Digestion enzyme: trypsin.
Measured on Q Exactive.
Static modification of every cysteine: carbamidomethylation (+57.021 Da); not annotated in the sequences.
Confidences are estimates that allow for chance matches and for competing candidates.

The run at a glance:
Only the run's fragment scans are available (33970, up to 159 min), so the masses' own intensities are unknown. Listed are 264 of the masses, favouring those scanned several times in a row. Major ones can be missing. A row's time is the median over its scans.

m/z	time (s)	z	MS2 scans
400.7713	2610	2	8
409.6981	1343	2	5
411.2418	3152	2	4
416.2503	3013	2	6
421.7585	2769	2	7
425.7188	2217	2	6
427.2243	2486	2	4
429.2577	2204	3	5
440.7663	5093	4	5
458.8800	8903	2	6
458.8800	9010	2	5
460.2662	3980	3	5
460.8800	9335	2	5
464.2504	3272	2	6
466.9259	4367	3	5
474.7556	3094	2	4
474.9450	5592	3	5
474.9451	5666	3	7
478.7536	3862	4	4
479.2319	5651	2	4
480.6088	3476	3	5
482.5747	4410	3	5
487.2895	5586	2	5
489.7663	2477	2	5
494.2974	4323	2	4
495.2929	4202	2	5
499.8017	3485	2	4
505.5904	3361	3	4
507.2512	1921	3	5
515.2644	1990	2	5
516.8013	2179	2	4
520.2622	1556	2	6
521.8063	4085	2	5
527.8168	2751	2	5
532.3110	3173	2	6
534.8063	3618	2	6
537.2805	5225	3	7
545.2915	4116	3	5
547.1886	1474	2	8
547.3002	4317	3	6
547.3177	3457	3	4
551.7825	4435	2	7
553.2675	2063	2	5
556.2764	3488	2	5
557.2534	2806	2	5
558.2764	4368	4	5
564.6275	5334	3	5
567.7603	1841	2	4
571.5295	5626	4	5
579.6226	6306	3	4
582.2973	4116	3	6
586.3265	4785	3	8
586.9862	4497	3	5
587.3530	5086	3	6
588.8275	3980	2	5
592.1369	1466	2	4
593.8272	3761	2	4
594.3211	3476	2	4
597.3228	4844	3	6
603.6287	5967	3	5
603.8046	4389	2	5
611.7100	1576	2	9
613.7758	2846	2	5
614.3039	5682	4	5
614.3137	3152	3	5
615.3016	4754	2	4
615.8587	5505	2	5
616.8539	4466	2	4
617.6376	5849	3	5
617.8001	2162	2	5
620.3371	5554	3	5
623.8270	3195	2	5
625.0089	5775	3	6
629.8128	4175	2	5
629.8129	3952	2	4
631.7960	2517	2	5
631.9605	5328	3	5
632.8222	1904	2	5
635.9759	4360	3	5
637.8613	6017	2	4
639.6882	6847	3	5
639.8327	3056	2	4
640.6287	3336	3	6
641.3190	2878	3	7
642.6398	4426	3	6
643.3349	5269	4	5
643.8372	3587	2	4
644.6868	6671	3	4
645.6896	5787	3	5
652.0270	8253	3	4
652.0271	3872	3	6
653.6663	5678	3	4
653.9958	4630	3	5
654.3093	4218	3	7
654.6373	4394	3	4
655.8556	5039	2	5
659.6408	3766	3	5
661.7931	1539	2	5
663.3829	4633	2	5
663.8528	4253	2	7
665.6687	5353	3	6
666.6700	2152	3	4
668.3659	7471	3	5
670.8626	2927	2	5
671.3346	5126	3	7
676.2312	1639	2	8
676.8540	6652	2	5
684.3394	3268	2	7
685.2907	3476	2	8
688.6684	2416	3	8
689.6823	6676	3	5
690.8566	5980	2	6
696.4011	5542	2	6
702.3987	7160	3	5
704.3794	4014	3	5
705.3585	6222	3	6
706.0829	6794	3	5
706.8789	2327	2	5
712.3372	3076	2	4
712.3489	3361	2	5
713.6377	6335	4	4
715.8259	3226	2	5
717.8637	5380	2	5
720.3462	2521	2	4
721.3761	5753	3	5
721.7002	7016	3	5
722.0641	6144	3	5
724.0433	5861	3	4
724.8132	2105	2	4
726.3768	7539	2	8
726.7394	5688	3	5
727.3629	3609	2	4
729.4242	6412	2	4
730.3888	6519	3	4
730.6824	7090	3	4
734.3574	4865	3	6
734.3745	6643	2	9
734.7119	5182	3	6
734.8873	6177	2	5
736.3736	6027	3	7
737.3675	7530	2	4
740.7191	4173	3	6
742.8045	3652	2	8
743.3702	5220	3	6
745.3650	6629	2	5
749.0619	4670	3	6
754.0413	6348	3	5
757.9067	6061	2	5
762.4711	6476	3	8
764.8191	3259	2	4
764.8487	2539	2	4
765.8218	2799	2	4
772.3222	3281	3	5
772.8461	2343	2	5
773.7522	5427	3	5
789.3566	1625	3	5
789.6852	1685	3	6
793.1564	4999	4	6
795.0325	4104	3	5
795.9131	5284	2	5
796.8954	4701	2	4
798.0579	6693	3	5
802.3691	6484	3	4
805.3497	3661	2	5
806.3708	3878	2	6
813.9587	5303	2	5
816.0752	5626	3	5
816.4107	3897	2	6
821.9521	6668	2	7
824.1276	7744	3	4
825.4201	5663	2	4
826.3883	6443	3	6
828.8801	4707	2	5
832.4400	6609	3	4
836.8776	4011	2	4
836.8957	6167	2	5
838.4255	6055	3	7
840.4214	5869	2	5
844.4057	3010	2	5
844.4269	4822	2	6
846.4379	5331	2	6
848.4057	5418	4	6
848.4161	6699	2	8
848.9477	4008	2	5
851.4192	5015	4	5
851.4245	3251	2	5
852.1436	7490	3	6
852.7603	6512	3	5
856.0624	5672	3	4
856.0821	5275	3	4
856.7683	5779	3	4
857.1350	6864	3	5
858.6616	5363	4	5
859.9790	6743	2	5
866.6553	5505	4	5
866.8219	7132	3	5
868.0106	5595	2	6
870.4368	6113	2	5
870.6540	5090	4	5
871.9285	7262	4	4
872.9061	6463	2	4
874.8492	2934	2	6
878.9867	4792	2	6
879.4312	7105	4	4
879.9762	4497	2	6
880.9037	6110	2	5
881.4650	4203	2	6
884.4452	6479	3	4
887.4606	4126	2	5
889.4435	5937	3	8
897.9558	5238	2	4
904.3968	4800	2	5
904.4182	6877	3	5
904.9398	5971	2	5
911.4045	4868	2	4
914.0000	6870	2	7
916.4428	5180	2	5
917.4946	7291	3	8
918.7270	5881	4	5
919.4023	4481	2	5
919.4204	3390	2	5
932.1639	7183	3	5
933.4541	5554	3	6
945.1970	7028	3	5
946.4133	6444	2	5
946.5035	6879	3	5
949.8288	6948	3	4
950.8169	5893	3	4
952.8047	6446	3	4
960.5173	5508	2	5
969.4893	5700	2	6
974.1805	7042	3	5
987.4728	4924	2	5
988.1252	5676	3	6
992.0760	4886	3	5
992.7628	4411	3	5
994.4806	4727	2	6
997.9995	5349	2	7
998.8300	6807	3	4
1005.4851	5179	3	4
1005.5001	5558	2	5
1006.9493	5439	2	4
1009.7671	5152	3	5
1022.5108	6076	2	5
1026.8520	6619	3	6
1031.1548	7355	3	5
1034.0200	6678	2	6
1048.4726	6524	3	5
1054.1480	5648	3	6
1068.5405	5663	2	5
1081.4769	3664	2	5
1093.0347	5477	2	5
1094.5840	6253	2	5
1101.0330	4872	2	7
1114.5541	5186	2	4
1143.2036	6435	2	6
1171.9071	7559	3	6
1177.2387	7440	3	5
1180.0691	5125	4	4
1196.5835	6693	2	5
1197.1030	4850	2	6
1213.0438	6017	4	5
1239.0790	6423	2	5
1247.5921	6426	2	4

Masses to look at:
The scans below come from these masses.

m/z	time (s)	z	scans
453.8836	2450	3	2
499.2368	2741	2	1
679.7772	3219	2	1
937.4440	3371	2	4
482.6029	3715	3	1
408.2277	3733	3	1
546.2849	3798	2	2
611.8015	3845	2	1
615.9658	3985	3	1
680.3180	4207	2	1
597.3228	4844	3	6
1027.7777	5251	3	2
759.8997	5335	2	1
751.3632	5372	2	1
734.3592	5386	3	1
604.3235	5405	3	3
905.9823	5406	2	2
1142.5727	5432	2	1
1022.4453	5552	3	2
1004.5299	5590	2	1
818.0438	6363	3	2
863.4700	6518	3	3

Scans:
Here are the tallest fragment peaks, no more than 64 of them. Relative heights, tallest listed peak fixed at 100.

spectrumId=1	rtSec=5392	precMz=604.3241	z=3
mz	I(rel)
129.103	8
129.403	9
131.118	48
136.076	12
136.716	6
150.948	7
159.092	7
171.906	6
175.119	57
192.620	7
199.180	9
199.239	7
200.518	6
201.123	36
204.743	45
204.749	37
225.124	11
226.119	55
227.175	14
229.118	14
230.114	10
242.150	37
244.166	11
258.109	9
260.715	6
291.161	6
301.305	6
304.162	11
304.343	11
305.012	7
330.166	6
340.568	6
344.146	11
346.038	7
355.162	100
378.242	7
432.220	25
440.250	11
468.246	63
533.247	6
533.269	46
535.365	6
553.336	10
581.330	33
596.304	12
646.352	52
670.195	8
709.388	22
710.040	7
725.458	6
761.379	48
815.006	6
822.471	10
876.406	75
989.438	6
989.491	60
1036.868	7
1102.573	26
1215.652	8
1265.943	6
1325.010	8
Call: LQPQEIIIDDLTQER
Conf.: 0.99
Identified fragments: 175.119 is y1, 199.180 is int. II-CO, 201.123 is int. ID-CO, 225.124 is b2-NH3, 226.119 is int. QP, 227.175 is int. II, 229.118 is int. ID, 230.114 is int. TQ, 242.150 is b2, 258.109 is int. QE, 304.162 is y2, 330.166 is int. DLT, 344.146 is int. IDD, 355.162 is int. PQE, 432.220 is y3, 468.246 is int. PQEI, 533.269 is y4, 581.330 is int. PQEII, 596.304 is b5, 646.352 is y5, 709.388 is b6, 761.379 is y6, 822.471 is b7, 876.406 is y7, 989.491 is y8, 1102.573 is y9, 1215.652 is y10

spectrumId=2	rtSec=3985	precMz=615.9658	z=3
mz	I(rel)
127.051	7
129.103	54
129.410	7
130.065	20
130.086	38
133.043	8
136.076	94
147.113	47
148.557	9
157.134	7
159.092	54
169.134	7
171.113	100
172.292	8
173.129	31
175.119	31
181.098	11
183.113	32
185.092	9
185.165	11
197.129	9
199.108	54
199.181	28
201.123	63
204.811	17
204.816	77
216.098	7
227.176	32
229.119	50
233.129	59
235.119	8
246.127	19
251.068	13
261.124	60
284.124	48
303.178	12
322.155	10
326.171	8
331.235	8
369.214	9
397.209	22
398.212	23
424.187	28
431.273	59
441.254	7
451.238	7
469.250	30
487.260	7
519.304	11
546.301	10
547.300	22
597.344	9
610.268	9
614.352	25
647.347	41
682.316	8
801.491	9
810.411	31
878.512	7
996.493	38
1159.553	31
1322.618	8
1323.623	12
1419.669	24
Call: IDPTPYYWYTDQRK
Conf.: 0.99
Identified fragments: 129.103 is y1-H2O, 130.086 is y1-NH3, 136.076 is Y immonium, 147.113 is y1, 159.092 is W immonium, 201.123 is a2, 229.119 is b2, 326.171 is b3, 424.187 is int. PYY, 431.273 is y3, 546.301 is y4, 610.268 is int. PYYW, 647.347 is y5, 810.411 is y6, 996.493 is y7, 1159.553 is y8, 1322.618 is y9, 1323.623 is y9 M+1, 1419.669 is y10

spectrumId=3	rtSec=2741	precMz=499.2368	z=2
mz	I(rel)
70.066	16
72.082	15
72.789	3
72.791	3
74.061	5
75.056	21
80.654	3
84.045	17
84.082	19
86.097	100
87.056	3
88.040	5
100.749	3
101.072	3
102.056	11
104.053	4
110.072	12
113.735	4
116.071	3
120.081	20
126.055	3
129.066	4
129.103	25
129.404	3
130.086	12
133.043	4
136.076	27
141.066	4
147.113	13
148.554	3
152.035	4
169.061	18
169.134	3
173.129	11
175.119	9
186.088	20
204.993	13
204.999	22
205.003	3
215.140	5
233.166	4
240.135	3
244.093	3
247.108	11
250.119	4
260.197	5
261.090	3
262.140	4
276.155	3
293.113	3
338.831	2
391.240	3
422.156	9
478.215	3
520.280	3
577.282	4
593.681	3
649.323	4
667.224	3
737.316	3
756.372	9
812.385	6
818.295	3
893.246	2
Call: GQYEEMLK
Conf.: 0.99
Identified fragments: 84.045 is E-H2O immonium, 84.082 is K-NH3 immonium, 86.097 is L/I immonium, 101.072 is Q immonium, 102.056 is E immonium, 104.053 is M immonium, 129.103 is y1-H2O, 130.086 is y1-NH3, 136.076 is Y immonium, 147.113 is y1, 169.061 is b2-NH3, 186.088 is b2, 260.197 is y2, 391.240 is y3, 422.156 is int. YEE, 520.280 is y4, 649.323 is y5, 812.385 is y6

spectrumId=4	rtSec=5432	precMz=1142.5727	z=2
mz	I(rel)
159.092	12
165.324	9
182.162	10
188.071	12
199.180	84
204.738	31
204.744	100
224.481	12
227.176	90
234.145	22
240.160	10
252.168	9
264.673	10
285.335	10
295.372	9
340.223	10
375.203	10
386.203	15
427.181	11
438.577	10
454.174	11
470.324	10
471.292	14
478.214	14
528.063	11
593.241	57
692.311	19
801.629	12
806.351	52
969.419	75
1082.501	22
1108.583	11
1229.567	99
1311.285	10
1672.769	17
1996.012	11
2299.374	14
Call: LLASGGLDTNIFIYNVDDESK
Conf.: 0.99
Identified fragments: 199.180 is a2, 227.176 is b2, 234.145 is y2, 375.203 is int. NIF, 478.214 is y4, 593.241 is y5, 692.311 is y6, 806.351 is y7, 969.419 is y8, 1082.501 is y9, 1229.567 is y10, 1672.769 is y14

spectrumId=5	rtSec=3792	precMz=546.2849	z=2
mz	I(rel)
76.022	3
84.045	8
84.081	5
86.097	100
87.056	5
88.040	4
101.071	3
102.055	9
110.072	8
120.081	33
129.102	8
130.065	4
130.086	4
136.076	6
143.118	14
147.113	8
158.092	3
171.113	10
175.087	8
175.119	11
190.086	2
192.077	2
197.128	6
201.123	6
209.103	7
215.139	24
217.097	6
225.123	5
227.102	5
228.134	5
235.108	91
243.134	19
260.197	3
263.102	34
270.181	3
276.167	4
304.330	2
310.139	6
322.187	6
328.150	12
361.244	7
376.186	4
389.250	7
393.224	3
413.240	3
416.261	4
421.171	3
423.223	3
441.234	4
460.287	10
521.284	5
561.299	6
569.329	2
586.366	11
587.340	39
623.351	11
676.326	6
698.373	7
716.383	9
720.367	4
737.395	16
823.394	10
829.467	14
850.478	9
Call: DFLEPETIK
Conf.: 0.99
Identified fragments: 84.045 is E-H2O immonium, 84.081 is K-NH3 immonium, 86.097 is L/I immonium, 88.040 is a1, 102.055 is E immonium, 120.081 is F immonium, 129.102 is y1-H2O, 130.086 is y1-NH3, 147.113 is y1, 197.128 is int. TI-H2O, 215.139 is int. TI, 225.123 is int. LE-H2O, 227.102 is int. EP, 235.108 is a2, 243.134 is int. LE, 260.197 is y2, 263.102 is b2, 310.139 is int. PET-H2O, 328.150 is int. PET, 361.244 is y3, 376.186 is b3, 441.234 is int. PETI, 569.329 is y5-H2O, 587.340 is y5, 698.373 is y6-H2O, 716.383 is y6, 829.467 is y7

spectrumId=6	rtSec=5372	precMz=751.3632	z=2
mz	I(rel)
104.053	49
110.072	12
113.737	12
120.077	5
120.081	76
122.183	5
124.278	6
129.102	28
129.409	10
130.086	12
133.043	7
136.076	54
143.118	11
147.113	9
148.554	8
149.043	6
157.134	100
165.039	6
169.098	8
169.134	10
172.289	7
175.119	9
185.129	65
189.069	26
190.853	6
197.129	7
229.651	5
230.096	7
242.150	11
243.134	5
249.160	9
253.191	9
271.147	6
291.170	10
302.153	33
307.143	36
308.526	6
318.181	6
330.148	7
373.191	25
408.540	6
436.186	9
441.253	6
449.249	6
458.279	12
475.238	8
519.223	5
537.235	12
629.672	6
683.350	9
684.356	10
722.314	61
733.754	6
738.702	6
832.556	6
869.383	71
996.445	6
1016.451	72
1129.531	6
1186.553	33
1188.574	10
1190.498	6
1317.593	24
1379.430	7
Call: ALMGLFFGQTECK
Conf.: 0.99
Identified fragments: 104.053 is M immonium, 120.081 is F immonium, 129.102 is y1-H2O, 130.086 is y1-NH3, 133.043 is C(cam) immonium, 147.113 is y1, 157.134 is a2, 185.129 is b2, 189.069 is int. MG, 302.153 is int. LMG, 307.143 is y2, 318.181 is int. GLF, 373.191 is b4, 436.186 is y3, 519.223 is y4-H2O, 537.235 is y4, 722.314 is y6, 869.383 is y7, 1016.451 is y8, 1129.531 is y9, 1186.553 is y10, 1317.593 is y11

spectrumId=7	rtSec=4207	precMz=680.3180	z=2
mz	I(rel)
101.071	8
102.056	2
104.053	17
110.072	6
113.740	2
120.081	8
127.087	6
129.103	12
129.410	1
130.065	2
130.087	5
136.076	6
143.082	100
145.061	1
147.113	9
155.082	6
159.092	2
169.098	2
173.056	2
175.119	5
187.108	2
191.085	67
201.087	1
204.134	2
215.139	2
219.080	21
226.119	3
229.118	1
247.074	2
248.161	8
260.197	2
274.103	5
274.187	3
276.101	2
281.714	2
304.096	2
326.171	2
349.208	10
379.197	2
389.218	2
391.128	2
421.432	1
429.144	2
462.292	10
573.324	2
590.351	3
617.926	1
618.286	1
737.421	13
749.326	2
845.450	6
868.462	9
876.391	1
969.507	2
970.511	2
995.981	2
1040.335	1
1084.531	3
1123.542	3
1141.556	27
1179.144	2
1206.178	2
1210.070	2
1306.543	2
Call: SMGDTMFQLTTK
Conf.: 0.99
Identified fragments: 101.071 is Q immonium, 104.053 is M immonium, 120.081 is F immonium, 129.103 is y1-H2O, 130.087 is y1-NH3, 145.061 is int. GD-CO, 147.113 is y1, 173.056 is int. GD, 191.085 is a2, 215.139 is int. LT, 219.080 is b2, 248.161 is y2, 274.103 is int. GDT, 276.101 is b3, 304.096 is int. MGD, 349.208 is y3, 389.218 is int. FQL, 391.128 is b4, 462.292 is y4, 573.324 is y5-NH3, 590.351 is y5, 737.421 is y6, 868.462 is y7, 969.507 is y8, 970.511 is y8 M+1, 1084.531 is y9, 1123.542 is y10-H2O, 1141.556 is y10

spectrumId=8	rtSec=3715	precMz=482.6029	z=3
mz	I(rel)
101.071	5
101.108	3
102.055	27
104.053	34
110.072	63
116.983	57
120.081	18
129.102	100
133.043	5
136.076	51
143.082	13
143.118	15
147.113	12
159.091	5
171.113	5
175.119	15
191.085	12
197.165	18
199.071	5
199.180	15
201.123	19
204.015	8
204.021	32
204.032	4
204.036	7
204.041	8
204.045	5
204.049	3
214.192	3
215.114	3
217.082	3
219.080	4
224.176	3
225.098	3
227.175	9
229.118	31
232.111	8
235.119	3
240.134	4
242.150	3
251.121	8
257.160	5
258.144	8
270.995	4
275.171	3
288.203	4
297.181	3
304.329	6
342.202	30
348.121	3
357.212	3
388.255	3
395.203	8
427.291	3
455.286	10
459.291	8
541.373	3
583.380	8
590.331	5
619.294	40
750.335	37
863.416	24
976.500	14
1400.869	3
Call: KIDILIMHSYGR
Conf.: 0.70
Other possibilities: KIDLLIMHSYGR (0.30)
The sequence fits with Ile and with Leu.
Identified fragments under the best match: 101.108 is a1, 104.053 is M immonium, 110.072 is H immonium, 136.076 is Y immonium, 175.119 is y1, 214.192 is a2, 215.114 is y2-NH3, 224.176 is b2-H2O, 342.202 is int. IDI, 357.212 is b3, 395.203 is y3, 455.286 is int. IDIL, 583.380 is b5, 619.294 is y5, 750.335 is y6, 863.416 is y7, 976.500 is y8

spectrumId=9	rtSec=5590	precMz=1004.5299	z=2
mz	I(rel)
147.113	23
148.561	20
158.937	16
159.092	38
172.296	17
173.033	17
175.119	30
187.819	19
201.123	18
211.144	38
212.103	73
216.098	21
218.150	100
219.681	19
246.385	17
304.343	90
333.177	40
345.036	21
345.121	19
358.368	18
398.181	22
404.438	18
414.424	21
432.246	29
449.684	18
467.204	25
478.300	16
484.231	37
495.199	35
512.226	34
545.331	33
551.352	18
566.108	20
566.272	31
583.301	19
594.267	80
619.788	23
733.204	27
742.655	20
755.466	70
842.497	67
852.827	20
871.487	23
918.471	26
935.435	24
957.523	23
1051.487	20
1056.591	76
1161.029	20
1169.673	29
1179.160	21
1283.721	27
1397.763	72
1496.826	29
Call: GGPNWVNNIVDSPIIVDAK
Conf.: 0.98
Identified fragments: 147.113 is y1, 159.092 is W immonium, 201.123 is y2-NH3, 211.144 is int. PI, 212.103 is b3, 218.150 is y2, 333.177 is y3, 398.181 is int. PNW, 432.246 is y4, 484.231 is a5, 495.199 is b5-NH3, 512.226 is b5, 545.331 is y5, 594.267 is b6-NH3, 755.466 is y7, 842.497 is y8, 935.435 is b9-NH3, 957.523 is y9, 1056.591 is y10, 1169.673 is y11, 1283.721 is y12, 1397.763 is y13, 1496.826 is y14

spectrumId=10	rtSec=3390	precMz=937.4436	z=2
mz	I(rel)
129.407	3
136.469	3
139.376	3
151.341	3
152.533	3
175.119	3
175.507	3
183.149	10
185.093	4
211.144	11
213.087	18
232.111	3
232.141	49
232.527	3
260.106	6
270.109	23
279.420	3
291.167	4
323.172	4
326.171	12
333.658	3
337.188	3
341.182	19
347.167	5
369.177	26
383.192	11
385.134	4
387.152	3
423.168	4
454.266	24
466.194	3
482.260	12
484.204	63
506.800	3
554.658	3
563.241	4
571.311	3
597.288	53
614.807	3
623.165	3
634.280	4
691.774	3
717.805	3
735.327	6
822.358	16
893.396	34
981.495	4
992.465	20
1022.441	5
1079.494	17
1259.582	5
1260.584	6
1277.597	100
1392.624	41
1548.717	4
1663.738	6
Call: IPDGVDPTSVASTASEDGR
Conf.: 0.99
Identified fragments: 175.119 is y1, 183.149 is a2, 185.093 is int. PD-CO, 211.144 is b2, 213.087 is int. PD, 232.141 is y2, 270.109 is int. PDG, 326.171 is b3, 347.167 is y3, 369.177 is int. PDGV, 383.192 is b4, 387.152 is int. DGVD, 454.266 is a5, 482.260 is b5, 484.204 is int. PDGVD, 563.241 is y5, 597.288 is b6, 634.280 is y6, 735.327 is y7, 822.358 is y8, 893.396 is y9, 981.495 is b10, 992.465 is y10, 1079.494 is y11, 1259.582 is y13-H2O, 1260.584 is y13-H2O M+1, 1277.597 is y13, 1392.624 is y14, 1548.717 is y16, 1663.738 is y17

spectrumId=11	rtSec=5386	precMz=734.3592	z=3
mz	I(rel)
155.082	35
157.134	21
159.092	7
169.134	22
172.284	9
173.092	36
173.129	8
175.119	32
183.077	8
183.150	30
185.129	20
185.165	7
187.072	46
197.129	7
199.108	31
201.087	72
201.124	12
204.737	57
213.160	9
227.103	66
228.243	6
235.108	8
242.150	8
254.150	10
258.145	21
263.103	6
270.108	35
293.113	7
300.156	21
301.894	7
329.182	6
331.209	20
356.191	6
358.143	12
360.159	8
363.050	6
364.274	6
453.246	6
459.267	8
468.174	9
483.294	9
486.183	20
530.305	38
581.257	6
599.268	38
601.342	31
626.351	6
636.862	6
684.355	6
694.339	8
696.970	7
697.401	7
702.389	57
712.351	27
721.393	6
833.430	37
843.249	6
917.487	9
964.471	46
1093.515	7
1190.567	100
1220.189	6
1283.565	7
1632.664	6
Call: EAVPGDSELLPEMMTAAQGVR
Conf.: 0.99
Identified fragments: 155.082 is int. PG, 169.134 is int. VP-CO, 173.092 is a2, 175.119 is y1, 183.077 is b2-H2O, 197.129 is int. VP, 199.108 is int. PE-CO, 201.087 is b2, 227.103 is int. PE, 254.150 is int. VPG, 270.108 is int. PGD, 300.156 is b3, 331.209 is y3, 356.191 is int. AQGV, 358.143 is int. PEM, 459.267 is y4, 486.183 is int. PGDSE, 530.305 is y5, 599.268 is int. PGDSEL, 601.342 is y6, 702.389 is y7, 833.430 is y8, 964.471 is y9, 1093.515 is y10, 1190.567 is y11

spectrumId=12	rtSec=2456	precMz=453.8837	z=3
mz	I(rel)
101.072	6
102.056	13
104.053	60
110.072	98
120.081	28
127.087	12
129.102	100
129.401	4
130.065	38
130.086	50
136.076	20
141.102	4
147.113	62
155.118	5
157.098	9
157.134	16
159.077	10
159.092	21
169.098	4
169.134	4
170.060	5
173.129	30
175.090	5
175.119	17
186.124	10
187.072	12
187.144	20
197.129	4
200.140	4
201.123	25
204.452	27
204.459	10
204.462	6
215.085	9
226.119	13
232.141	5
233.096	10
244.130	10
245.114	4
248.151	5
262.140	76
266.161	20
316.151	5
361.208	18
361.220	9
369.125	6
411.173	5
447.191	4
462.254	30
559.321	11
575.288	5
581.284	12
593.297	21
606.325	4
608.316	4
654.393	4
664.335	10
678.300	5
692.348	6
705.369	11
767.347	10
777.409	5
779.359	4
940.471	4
Call: HKWEDAMTVDK
Conf.: 0.99
Identified fragments: 102.056 is E immonium, 104.053 is M immonium, 110.072 is H immonium, 129.102 is y1-H2O, 130.086 is y1-NH3, 147.113 is y1, 159.077 is int. DA-CO, 159.092 is W immonium, 173.129 is int. TV-CO, 187.072 is int. DA, 201.123 is int. TV, 215.085 is int. MT-H2O, 233.096 is int. MT, 244.130 is y2-H2O, 245.114 is y2-NH3, 248.151 is b2-H2O, 262.140 is y2, 266.161 is b2, 316.151 is int. TVD, 361.208 is y3, 447.191 is int. MTVD, 462.254 is y4, 575.288 is y5-H2O, 581.284 is b4, 593.297 is y5, 664.335 is y6, 678.300 is b5-H2O, 767.347 is b6, 779.359 is y7

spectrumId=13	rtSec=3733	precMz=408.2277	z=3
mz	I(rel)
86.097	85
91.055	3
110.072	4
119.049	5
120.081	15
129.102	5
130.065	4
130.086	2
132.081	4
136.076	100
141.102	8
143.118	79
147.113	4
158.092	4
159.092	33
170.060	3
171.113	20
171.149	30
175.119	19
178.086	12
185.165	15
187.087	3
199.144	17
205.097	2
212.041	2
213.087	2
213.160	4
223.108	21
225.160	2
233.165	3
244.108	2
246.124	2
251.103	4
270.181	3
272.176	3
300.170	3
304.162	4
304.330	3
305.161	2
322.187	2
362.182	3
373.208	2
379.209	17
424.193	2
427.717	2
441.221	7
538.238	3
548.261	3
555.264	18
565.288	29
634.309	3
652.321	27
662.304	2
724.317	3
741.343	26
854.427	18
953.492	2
Call: GLVVLWNHER
Conf.: 0.99
Identified fragments: 86.097 is L/I immonium, 110.072 is H immonium, 143.118 is a2, 158.092 is y1-NH3, 159.092 is W immonium, 171.113 is b2, 171.149 is int. VV-CO, 175.119 is y1, 185.165 is int. LV-CO, 199.144 is int. VV, 213.160 is int. LV, 270.181 is b3, 272.176 is int. LW-CO, 300.170 is int. LW, 304.162 is y2, 424.193 is y3-NH3, 427.717 is y6²⁺, 441.221 is y3, 538.238 is y4-NH3, 555.264 is y4, 724.317 is y5-NH3, 741.343 is y5, 854.427 is y6, 953.492 is y7

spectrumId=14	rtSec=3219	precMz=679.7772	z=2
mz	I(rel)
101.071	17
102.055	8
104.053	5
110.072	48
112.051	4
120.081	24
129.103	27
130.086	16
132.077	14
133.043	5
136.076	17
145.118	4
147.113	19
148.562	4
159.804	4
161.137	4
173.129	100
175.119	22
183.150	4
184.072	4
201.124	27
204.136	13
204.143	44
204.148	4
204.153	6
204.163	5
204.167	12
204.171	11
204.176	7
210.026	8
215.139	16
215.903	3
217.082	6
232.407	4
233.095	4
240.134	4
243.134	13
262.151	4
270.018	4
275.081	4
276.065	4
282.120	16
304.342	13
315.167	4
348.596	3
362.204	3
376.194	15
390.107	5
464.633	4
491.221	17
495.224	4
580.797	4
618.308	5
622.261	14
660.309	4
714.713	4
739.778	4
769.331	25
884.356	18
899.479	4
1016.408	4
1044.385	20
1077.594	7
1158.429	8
Call: SLNCDFMDNSR
Conf.: 0.99
Identified fragments: 104.053 is M immonium, 120.081 is F immonium, 133.043 is C(cam) immonium, 173.129 is a2, 175.119 is y1, 201.124 is b2, 262.151 is y2, 275.081 is int. NC, 276.065 is int. CD, 315.167 is b3, 376.194 is y3, 390.107 is int. NCD, 491.221 is y4, 622.261 is y5, 769.331 is y6, 884.356 is y7, 1044.385 is y8, 1158.429 is y9

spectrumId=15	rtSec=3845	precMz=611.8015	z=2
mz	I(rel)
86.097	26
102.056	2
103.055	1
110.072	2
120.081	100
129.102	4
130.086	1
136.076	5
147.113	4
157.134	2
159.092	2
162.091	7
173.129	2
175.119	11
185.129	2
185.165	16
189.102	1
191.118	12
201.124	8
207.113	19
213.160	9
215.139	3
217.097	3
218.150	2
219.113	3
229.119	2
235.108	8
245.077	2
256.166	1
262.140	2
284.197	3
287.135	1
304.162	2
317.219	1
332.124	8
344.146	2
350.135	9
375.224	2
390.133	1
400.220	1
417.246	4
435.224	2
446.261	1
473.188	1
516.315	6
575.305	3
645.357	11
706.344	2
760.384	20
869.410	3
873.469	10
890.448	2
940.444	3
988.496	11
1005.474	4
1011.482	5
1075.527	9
Call: FSDIDEVIER
Conf.: 0.99
Identified fragments: 86.097 is L/I immonium, 102.056 is E immonium, 120.081 is F immonium, 175.119 is y1, 201.124 is int. DI-CO, 207.113 is a2, 217.097 is b2-H2O, 229.119 is int. DI, 235.108 is b2, 245.077 is int. DE, 287.135 is y2-NH3, 304.162 is y2, 332.124 is b3-H2O, 344.146 is int. DID, 350.135 is b3, 400.220 is y3-NH3, 417.246 is y3, 473.188 is int. DIDE, 516.315 is y4, 645.357 is y5, 760.384 is y6, 873.469 is y7, 988.496 is y8, 1075.527 is y9
Another precursor seems to contribute: VLAAYMEEVAK/2 at m/z 612.32, with 147.113 is y1, 213.160 is b2, 218.150 is y2, 284.197 is b3, 317.219 is y3, 446.261 is y4, 575.305 is y5, 706.344 is y6, 869.410 is y7, 940.444 is y8, 1011.482 is y9

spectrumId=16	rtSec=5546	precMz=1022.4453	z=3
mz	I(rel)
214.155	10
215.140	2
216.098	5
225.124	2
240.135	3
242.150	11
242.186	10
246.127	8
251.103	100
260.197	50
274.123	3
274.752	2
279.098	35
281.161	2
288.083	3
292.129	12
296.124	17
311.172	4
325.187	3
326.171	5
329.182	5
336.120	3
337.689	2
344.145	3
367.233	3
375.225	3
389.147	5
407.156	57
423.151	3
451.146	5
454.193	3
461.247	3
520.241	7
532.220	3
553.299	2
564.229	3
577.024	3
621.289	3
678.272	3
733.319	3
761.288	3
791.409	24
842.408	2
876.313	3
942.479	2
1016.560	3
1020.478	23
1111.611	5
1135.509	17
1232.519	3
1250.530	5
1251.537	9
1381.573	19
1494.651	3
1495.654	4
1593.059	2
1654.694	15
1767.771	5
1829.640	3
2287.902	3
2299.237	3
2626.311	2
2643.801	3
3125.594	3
Call: DYQLTNIDDGYLCLMDDGGDMREDLK
Conf.: 0.99
Identified fragments: 214.155 is int. QL-CO, 215.140 is int. LT, 216.098 is int. TN, 242.150 is int. QL, 242.186 is y2-H2O, 246.127 is int. LC-CO, 251.103 is a2, 260.197 is y2, 274.123 is int. LC, 279.098 is b2, 288.083 is int. DDG, 292.129 is int. YQ, 311.172 is int. LTN-H2O, 329.182 is int. LTN, 336.120 is int. DGY, 344.145 is int. IDD, 375.225 is y3, 389.147 is b3-H2O, 407.156 is b3, 451.146 is int. DDGY, 520.241 is b4, 532.220 is int. DMRE, 621.289 is b5, 791.409 is y6, 1020.478 is y9, 1232.519 is y11-H2O, 1250.530 is y11, 1381.573 is y12, 1494.651 is y13, 1495.654 is y13 M+1, 1654.694 is y14, 1767.771 is y15

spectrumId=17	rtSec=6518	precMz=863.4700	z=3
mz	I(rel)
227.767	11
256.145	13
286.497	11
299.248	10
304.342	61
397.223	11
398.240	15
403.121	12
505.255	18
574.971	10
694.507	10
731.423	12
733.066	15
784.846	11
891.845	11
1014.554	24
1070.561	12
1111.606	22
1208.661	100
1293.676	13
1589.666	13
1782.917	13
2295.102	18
Call: TALGMPIGPNSQLVPPPWLIAMQR picked at isotope +1
Conf.: 0.60
Identified fragments: 397.223 is int. PWL, 505.255 is y4, 731.423 is y6, 1014.554 is y8, 1111.606 is y9, 1208.661 is y10

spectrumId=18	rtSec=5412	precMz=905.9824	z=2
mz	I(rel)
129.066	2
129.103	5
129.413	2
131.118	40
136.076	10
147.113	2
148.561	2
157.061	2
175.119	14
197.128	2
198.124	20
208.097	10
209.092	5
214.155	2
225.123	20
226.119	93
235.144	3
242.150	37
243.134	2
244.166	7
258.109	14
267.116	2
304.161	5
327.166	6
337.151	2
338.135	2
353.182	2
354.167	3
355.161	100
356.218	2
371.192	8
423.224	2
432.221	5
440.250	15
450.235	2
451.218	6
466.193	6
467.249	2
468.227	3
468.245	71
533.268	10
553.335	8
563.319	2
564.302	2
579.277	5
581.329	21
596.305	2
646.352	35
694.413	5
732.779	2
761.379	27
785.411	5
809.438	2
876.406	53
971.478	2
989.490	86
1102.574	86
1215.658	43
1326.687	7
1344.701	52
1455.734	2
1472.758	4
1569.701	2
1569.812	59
The same neutral mass as scan 1, at another charge and at about the same time. Recurring here: that scan's y3, y4, y5, y6, y7, y8, y9 and y10.
Call: LQPQEIIIDDLTQER
Conf.: 0.99
Identified fragments: 175.119 is y1, 198.124 is int. QP-CO, 214.155 is a2, 225.123 is b2-NH3, 226.119 is int. QP, 242.150 is b2, 243.134 is int. EI, 258.109 is int. QE, 304.161 is y2, 337.151 is int. PQE-H2O, 353.182 is int. QEI-H2O, 355.161 is int. PQE, 356.218 is int. EII, 371.192 is int. QEI, 432.221 is y3, 450.235 is b4-NH3, 468.245 is int. PQEI, 533.268 is y4, 579.277 is b5-NH3, 581.329 is int. PQEII, 596.305 is b5, 646.352 is y5, 694.413 is int. PQEIII, 761.379 is y6, 785.411 is y13²⁺, 876.406 is y7, 971.478 is y8-H2O, 989.490 is y8, 1102.574 is y9, 1215.658 is y10, 1326.687 is y11-H2O, 1344.701 is y11, 1455.734 is y12-NH3, 1472.758 is y12, 1569.812 is y13

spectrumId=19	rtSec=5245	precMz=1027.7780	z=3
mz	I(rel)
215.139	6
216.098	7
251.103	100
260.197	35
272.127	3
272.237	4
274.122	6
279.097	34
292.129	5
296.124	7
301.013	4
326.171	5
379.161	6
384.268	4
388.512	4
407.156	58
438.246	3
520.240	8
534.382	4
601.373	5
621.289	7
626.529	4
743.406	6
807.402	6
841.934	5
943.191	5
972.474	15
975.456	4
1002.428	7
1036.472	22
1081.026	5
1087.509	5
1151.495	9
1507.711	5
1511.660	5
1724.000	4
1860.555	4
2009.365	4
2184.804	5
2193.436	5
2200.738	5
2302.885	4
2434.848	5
Relative to scan 16, the neutral mass is about 16.00 Da heavier. Recurring here: that scan's b2, b3, b4, b5 and y2. Moved by the same mass: scan 16's y6 to 807.402, y9 to 1036.472.
Call: DYQLTNIDDGYLCLMDDGGDM[Oxidation]REDLK
Conf.: 0.90
Identified fragments: 215.139 is int. LT, 216.098 is int. TN, 251.103 is a2, 260.197 is y2, 274.122 is int. LC, 279.097 is b2, 292.129 is int. YQ, 379.161 is a3, 407.156 is b3, 520.240 is b4, 621.289 is b5, 743.406 is y6-CH4SO, 807.402 is y6, 972.474 is y9-CH4SO, 1002.428 is y17²⁺, 1036.472 is y9, 1151.495 is y10

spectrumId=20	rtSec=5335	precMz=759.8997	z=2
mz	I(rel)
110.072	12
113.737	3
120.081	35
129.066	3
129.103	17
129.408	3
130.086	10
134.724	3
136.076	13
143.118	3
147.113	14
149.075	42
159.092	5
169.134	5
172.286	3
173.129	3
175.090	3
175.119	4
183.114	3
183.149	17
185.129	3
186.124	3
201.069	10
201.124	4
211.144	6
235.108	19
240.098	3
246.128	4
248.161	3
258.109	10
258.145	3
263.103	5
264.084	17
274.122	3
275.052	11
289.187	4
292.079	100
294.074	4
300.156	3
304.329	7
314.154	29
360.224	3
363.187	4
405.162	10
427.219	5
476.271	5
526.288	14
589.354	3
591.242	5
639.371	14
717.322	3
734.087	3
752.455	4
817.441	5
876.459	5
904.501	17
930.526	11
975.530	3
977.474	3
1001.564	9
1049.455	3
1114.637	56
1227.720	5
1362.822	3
Call: MCIPISEVLLSEK
Conf.: 0.99
Identified fragments: 129.103 is y1-H2O, 130.086 is y1-NH3, 147.113 is y1, 258.145 is y2-H2O, 264.084 is a2, 292.079 is b2, 363.187 is y3, 405.162 is b3, 427.219 is int. PISE, 476.271 is y4, 526.288 is int. PISEV, 589.354 is y5, 639.371 is int. PISEVL, 904.501 is y8, 1114.637 is y10, 1227.720 is y11

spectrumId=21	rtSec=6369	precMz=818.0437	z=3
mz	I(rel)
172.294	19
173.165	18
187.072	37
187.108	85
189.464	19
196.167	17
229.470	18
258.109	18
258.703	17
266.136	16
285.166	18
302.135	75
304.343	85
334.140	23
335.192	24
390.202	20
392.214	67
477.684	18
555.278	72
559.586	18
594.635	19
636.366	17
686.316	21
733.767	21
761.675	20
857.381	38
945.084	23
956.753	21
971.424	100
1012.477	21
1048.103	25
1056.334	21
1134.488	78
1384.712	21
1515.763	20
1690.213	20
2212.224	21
Call: SVDAGEFIEWAIYNGNMYGTSK
Conf.: 0.90
Identified fragments: 187.072 is int. DA, 187.108 is b2, 258.109 is int. AGE, 302.135 is b3, 334.140 is int. GEF, 335.192 is y3, 390.202 is int. EFI, 392.214 is y4, 555.278 is y5, 686.316 is y6, 857.381 is y8, 971.424 is y9

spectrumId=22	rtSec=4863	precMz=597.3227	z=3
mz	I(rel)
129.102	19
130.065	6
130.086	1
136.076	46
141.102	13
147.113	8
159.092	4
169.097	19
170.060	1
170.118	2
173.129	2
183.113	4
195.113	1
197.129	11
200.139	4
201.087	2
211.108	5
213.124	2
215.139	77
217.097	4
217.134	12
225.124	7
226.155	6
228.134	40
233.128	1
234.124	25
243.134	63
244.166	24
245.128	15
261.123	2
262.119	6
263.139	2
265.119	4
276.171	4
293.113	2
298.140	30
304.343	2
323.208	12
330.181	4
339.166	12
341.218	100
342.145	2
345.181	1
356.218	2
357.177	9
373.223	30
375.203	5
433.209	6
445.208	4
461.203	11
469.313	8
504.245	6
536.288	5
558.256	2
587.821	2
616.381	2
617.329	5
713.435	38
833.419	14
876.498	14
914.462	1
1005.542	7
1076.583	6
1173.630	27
Call: unassigned

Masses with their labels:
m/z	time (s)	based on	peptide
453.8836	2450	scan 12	HKWEDAMTVDK
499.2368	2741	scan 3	GQYEEMLK
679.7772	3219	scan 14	SLNCDFMDNSR
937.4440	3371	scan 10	IPDGVDPTSVASTASEDGR
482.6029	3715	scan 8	KIDILIMHSYGR (I or L uncertain)
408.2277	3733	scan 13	GLVVLWNHER
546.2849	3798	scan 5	DFLEPETIK
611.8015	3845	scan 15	FSDIDEVIER
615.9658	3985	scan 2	IDPTPYYWYTDQRK
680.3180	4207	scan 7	SMGDTMFQLTTK
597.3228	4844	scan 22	no label
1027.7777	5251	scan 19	DYQLTNIDDGYLCLMDDGGDM[Oxidation]REDLK
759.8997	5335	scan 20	MCIPISEVLLSEK
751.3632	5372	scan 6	ALMGLFFGQTECK
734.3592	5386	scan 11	EAVPGDSELLPEMMTAAQGVR
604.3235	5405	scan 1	LQPQEIIIDDLTQER
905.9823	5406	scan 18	LQPQEIIIDDLTQER
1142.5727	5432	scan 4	LLASGGLDTNIFIYNVDDESK
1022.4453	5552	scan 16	DYQLTNIDDGYLCLMDDGGDMREDLK
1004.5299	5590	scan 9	GGPNWVNNIVDSPIIVDAK
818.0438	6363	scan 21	SVDAGEFIEWAIYNGNMYGTSK
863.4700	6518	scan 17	TALGMPIGPNSQLVPPPWLIAMQR picked at isotope +1 (uncertain)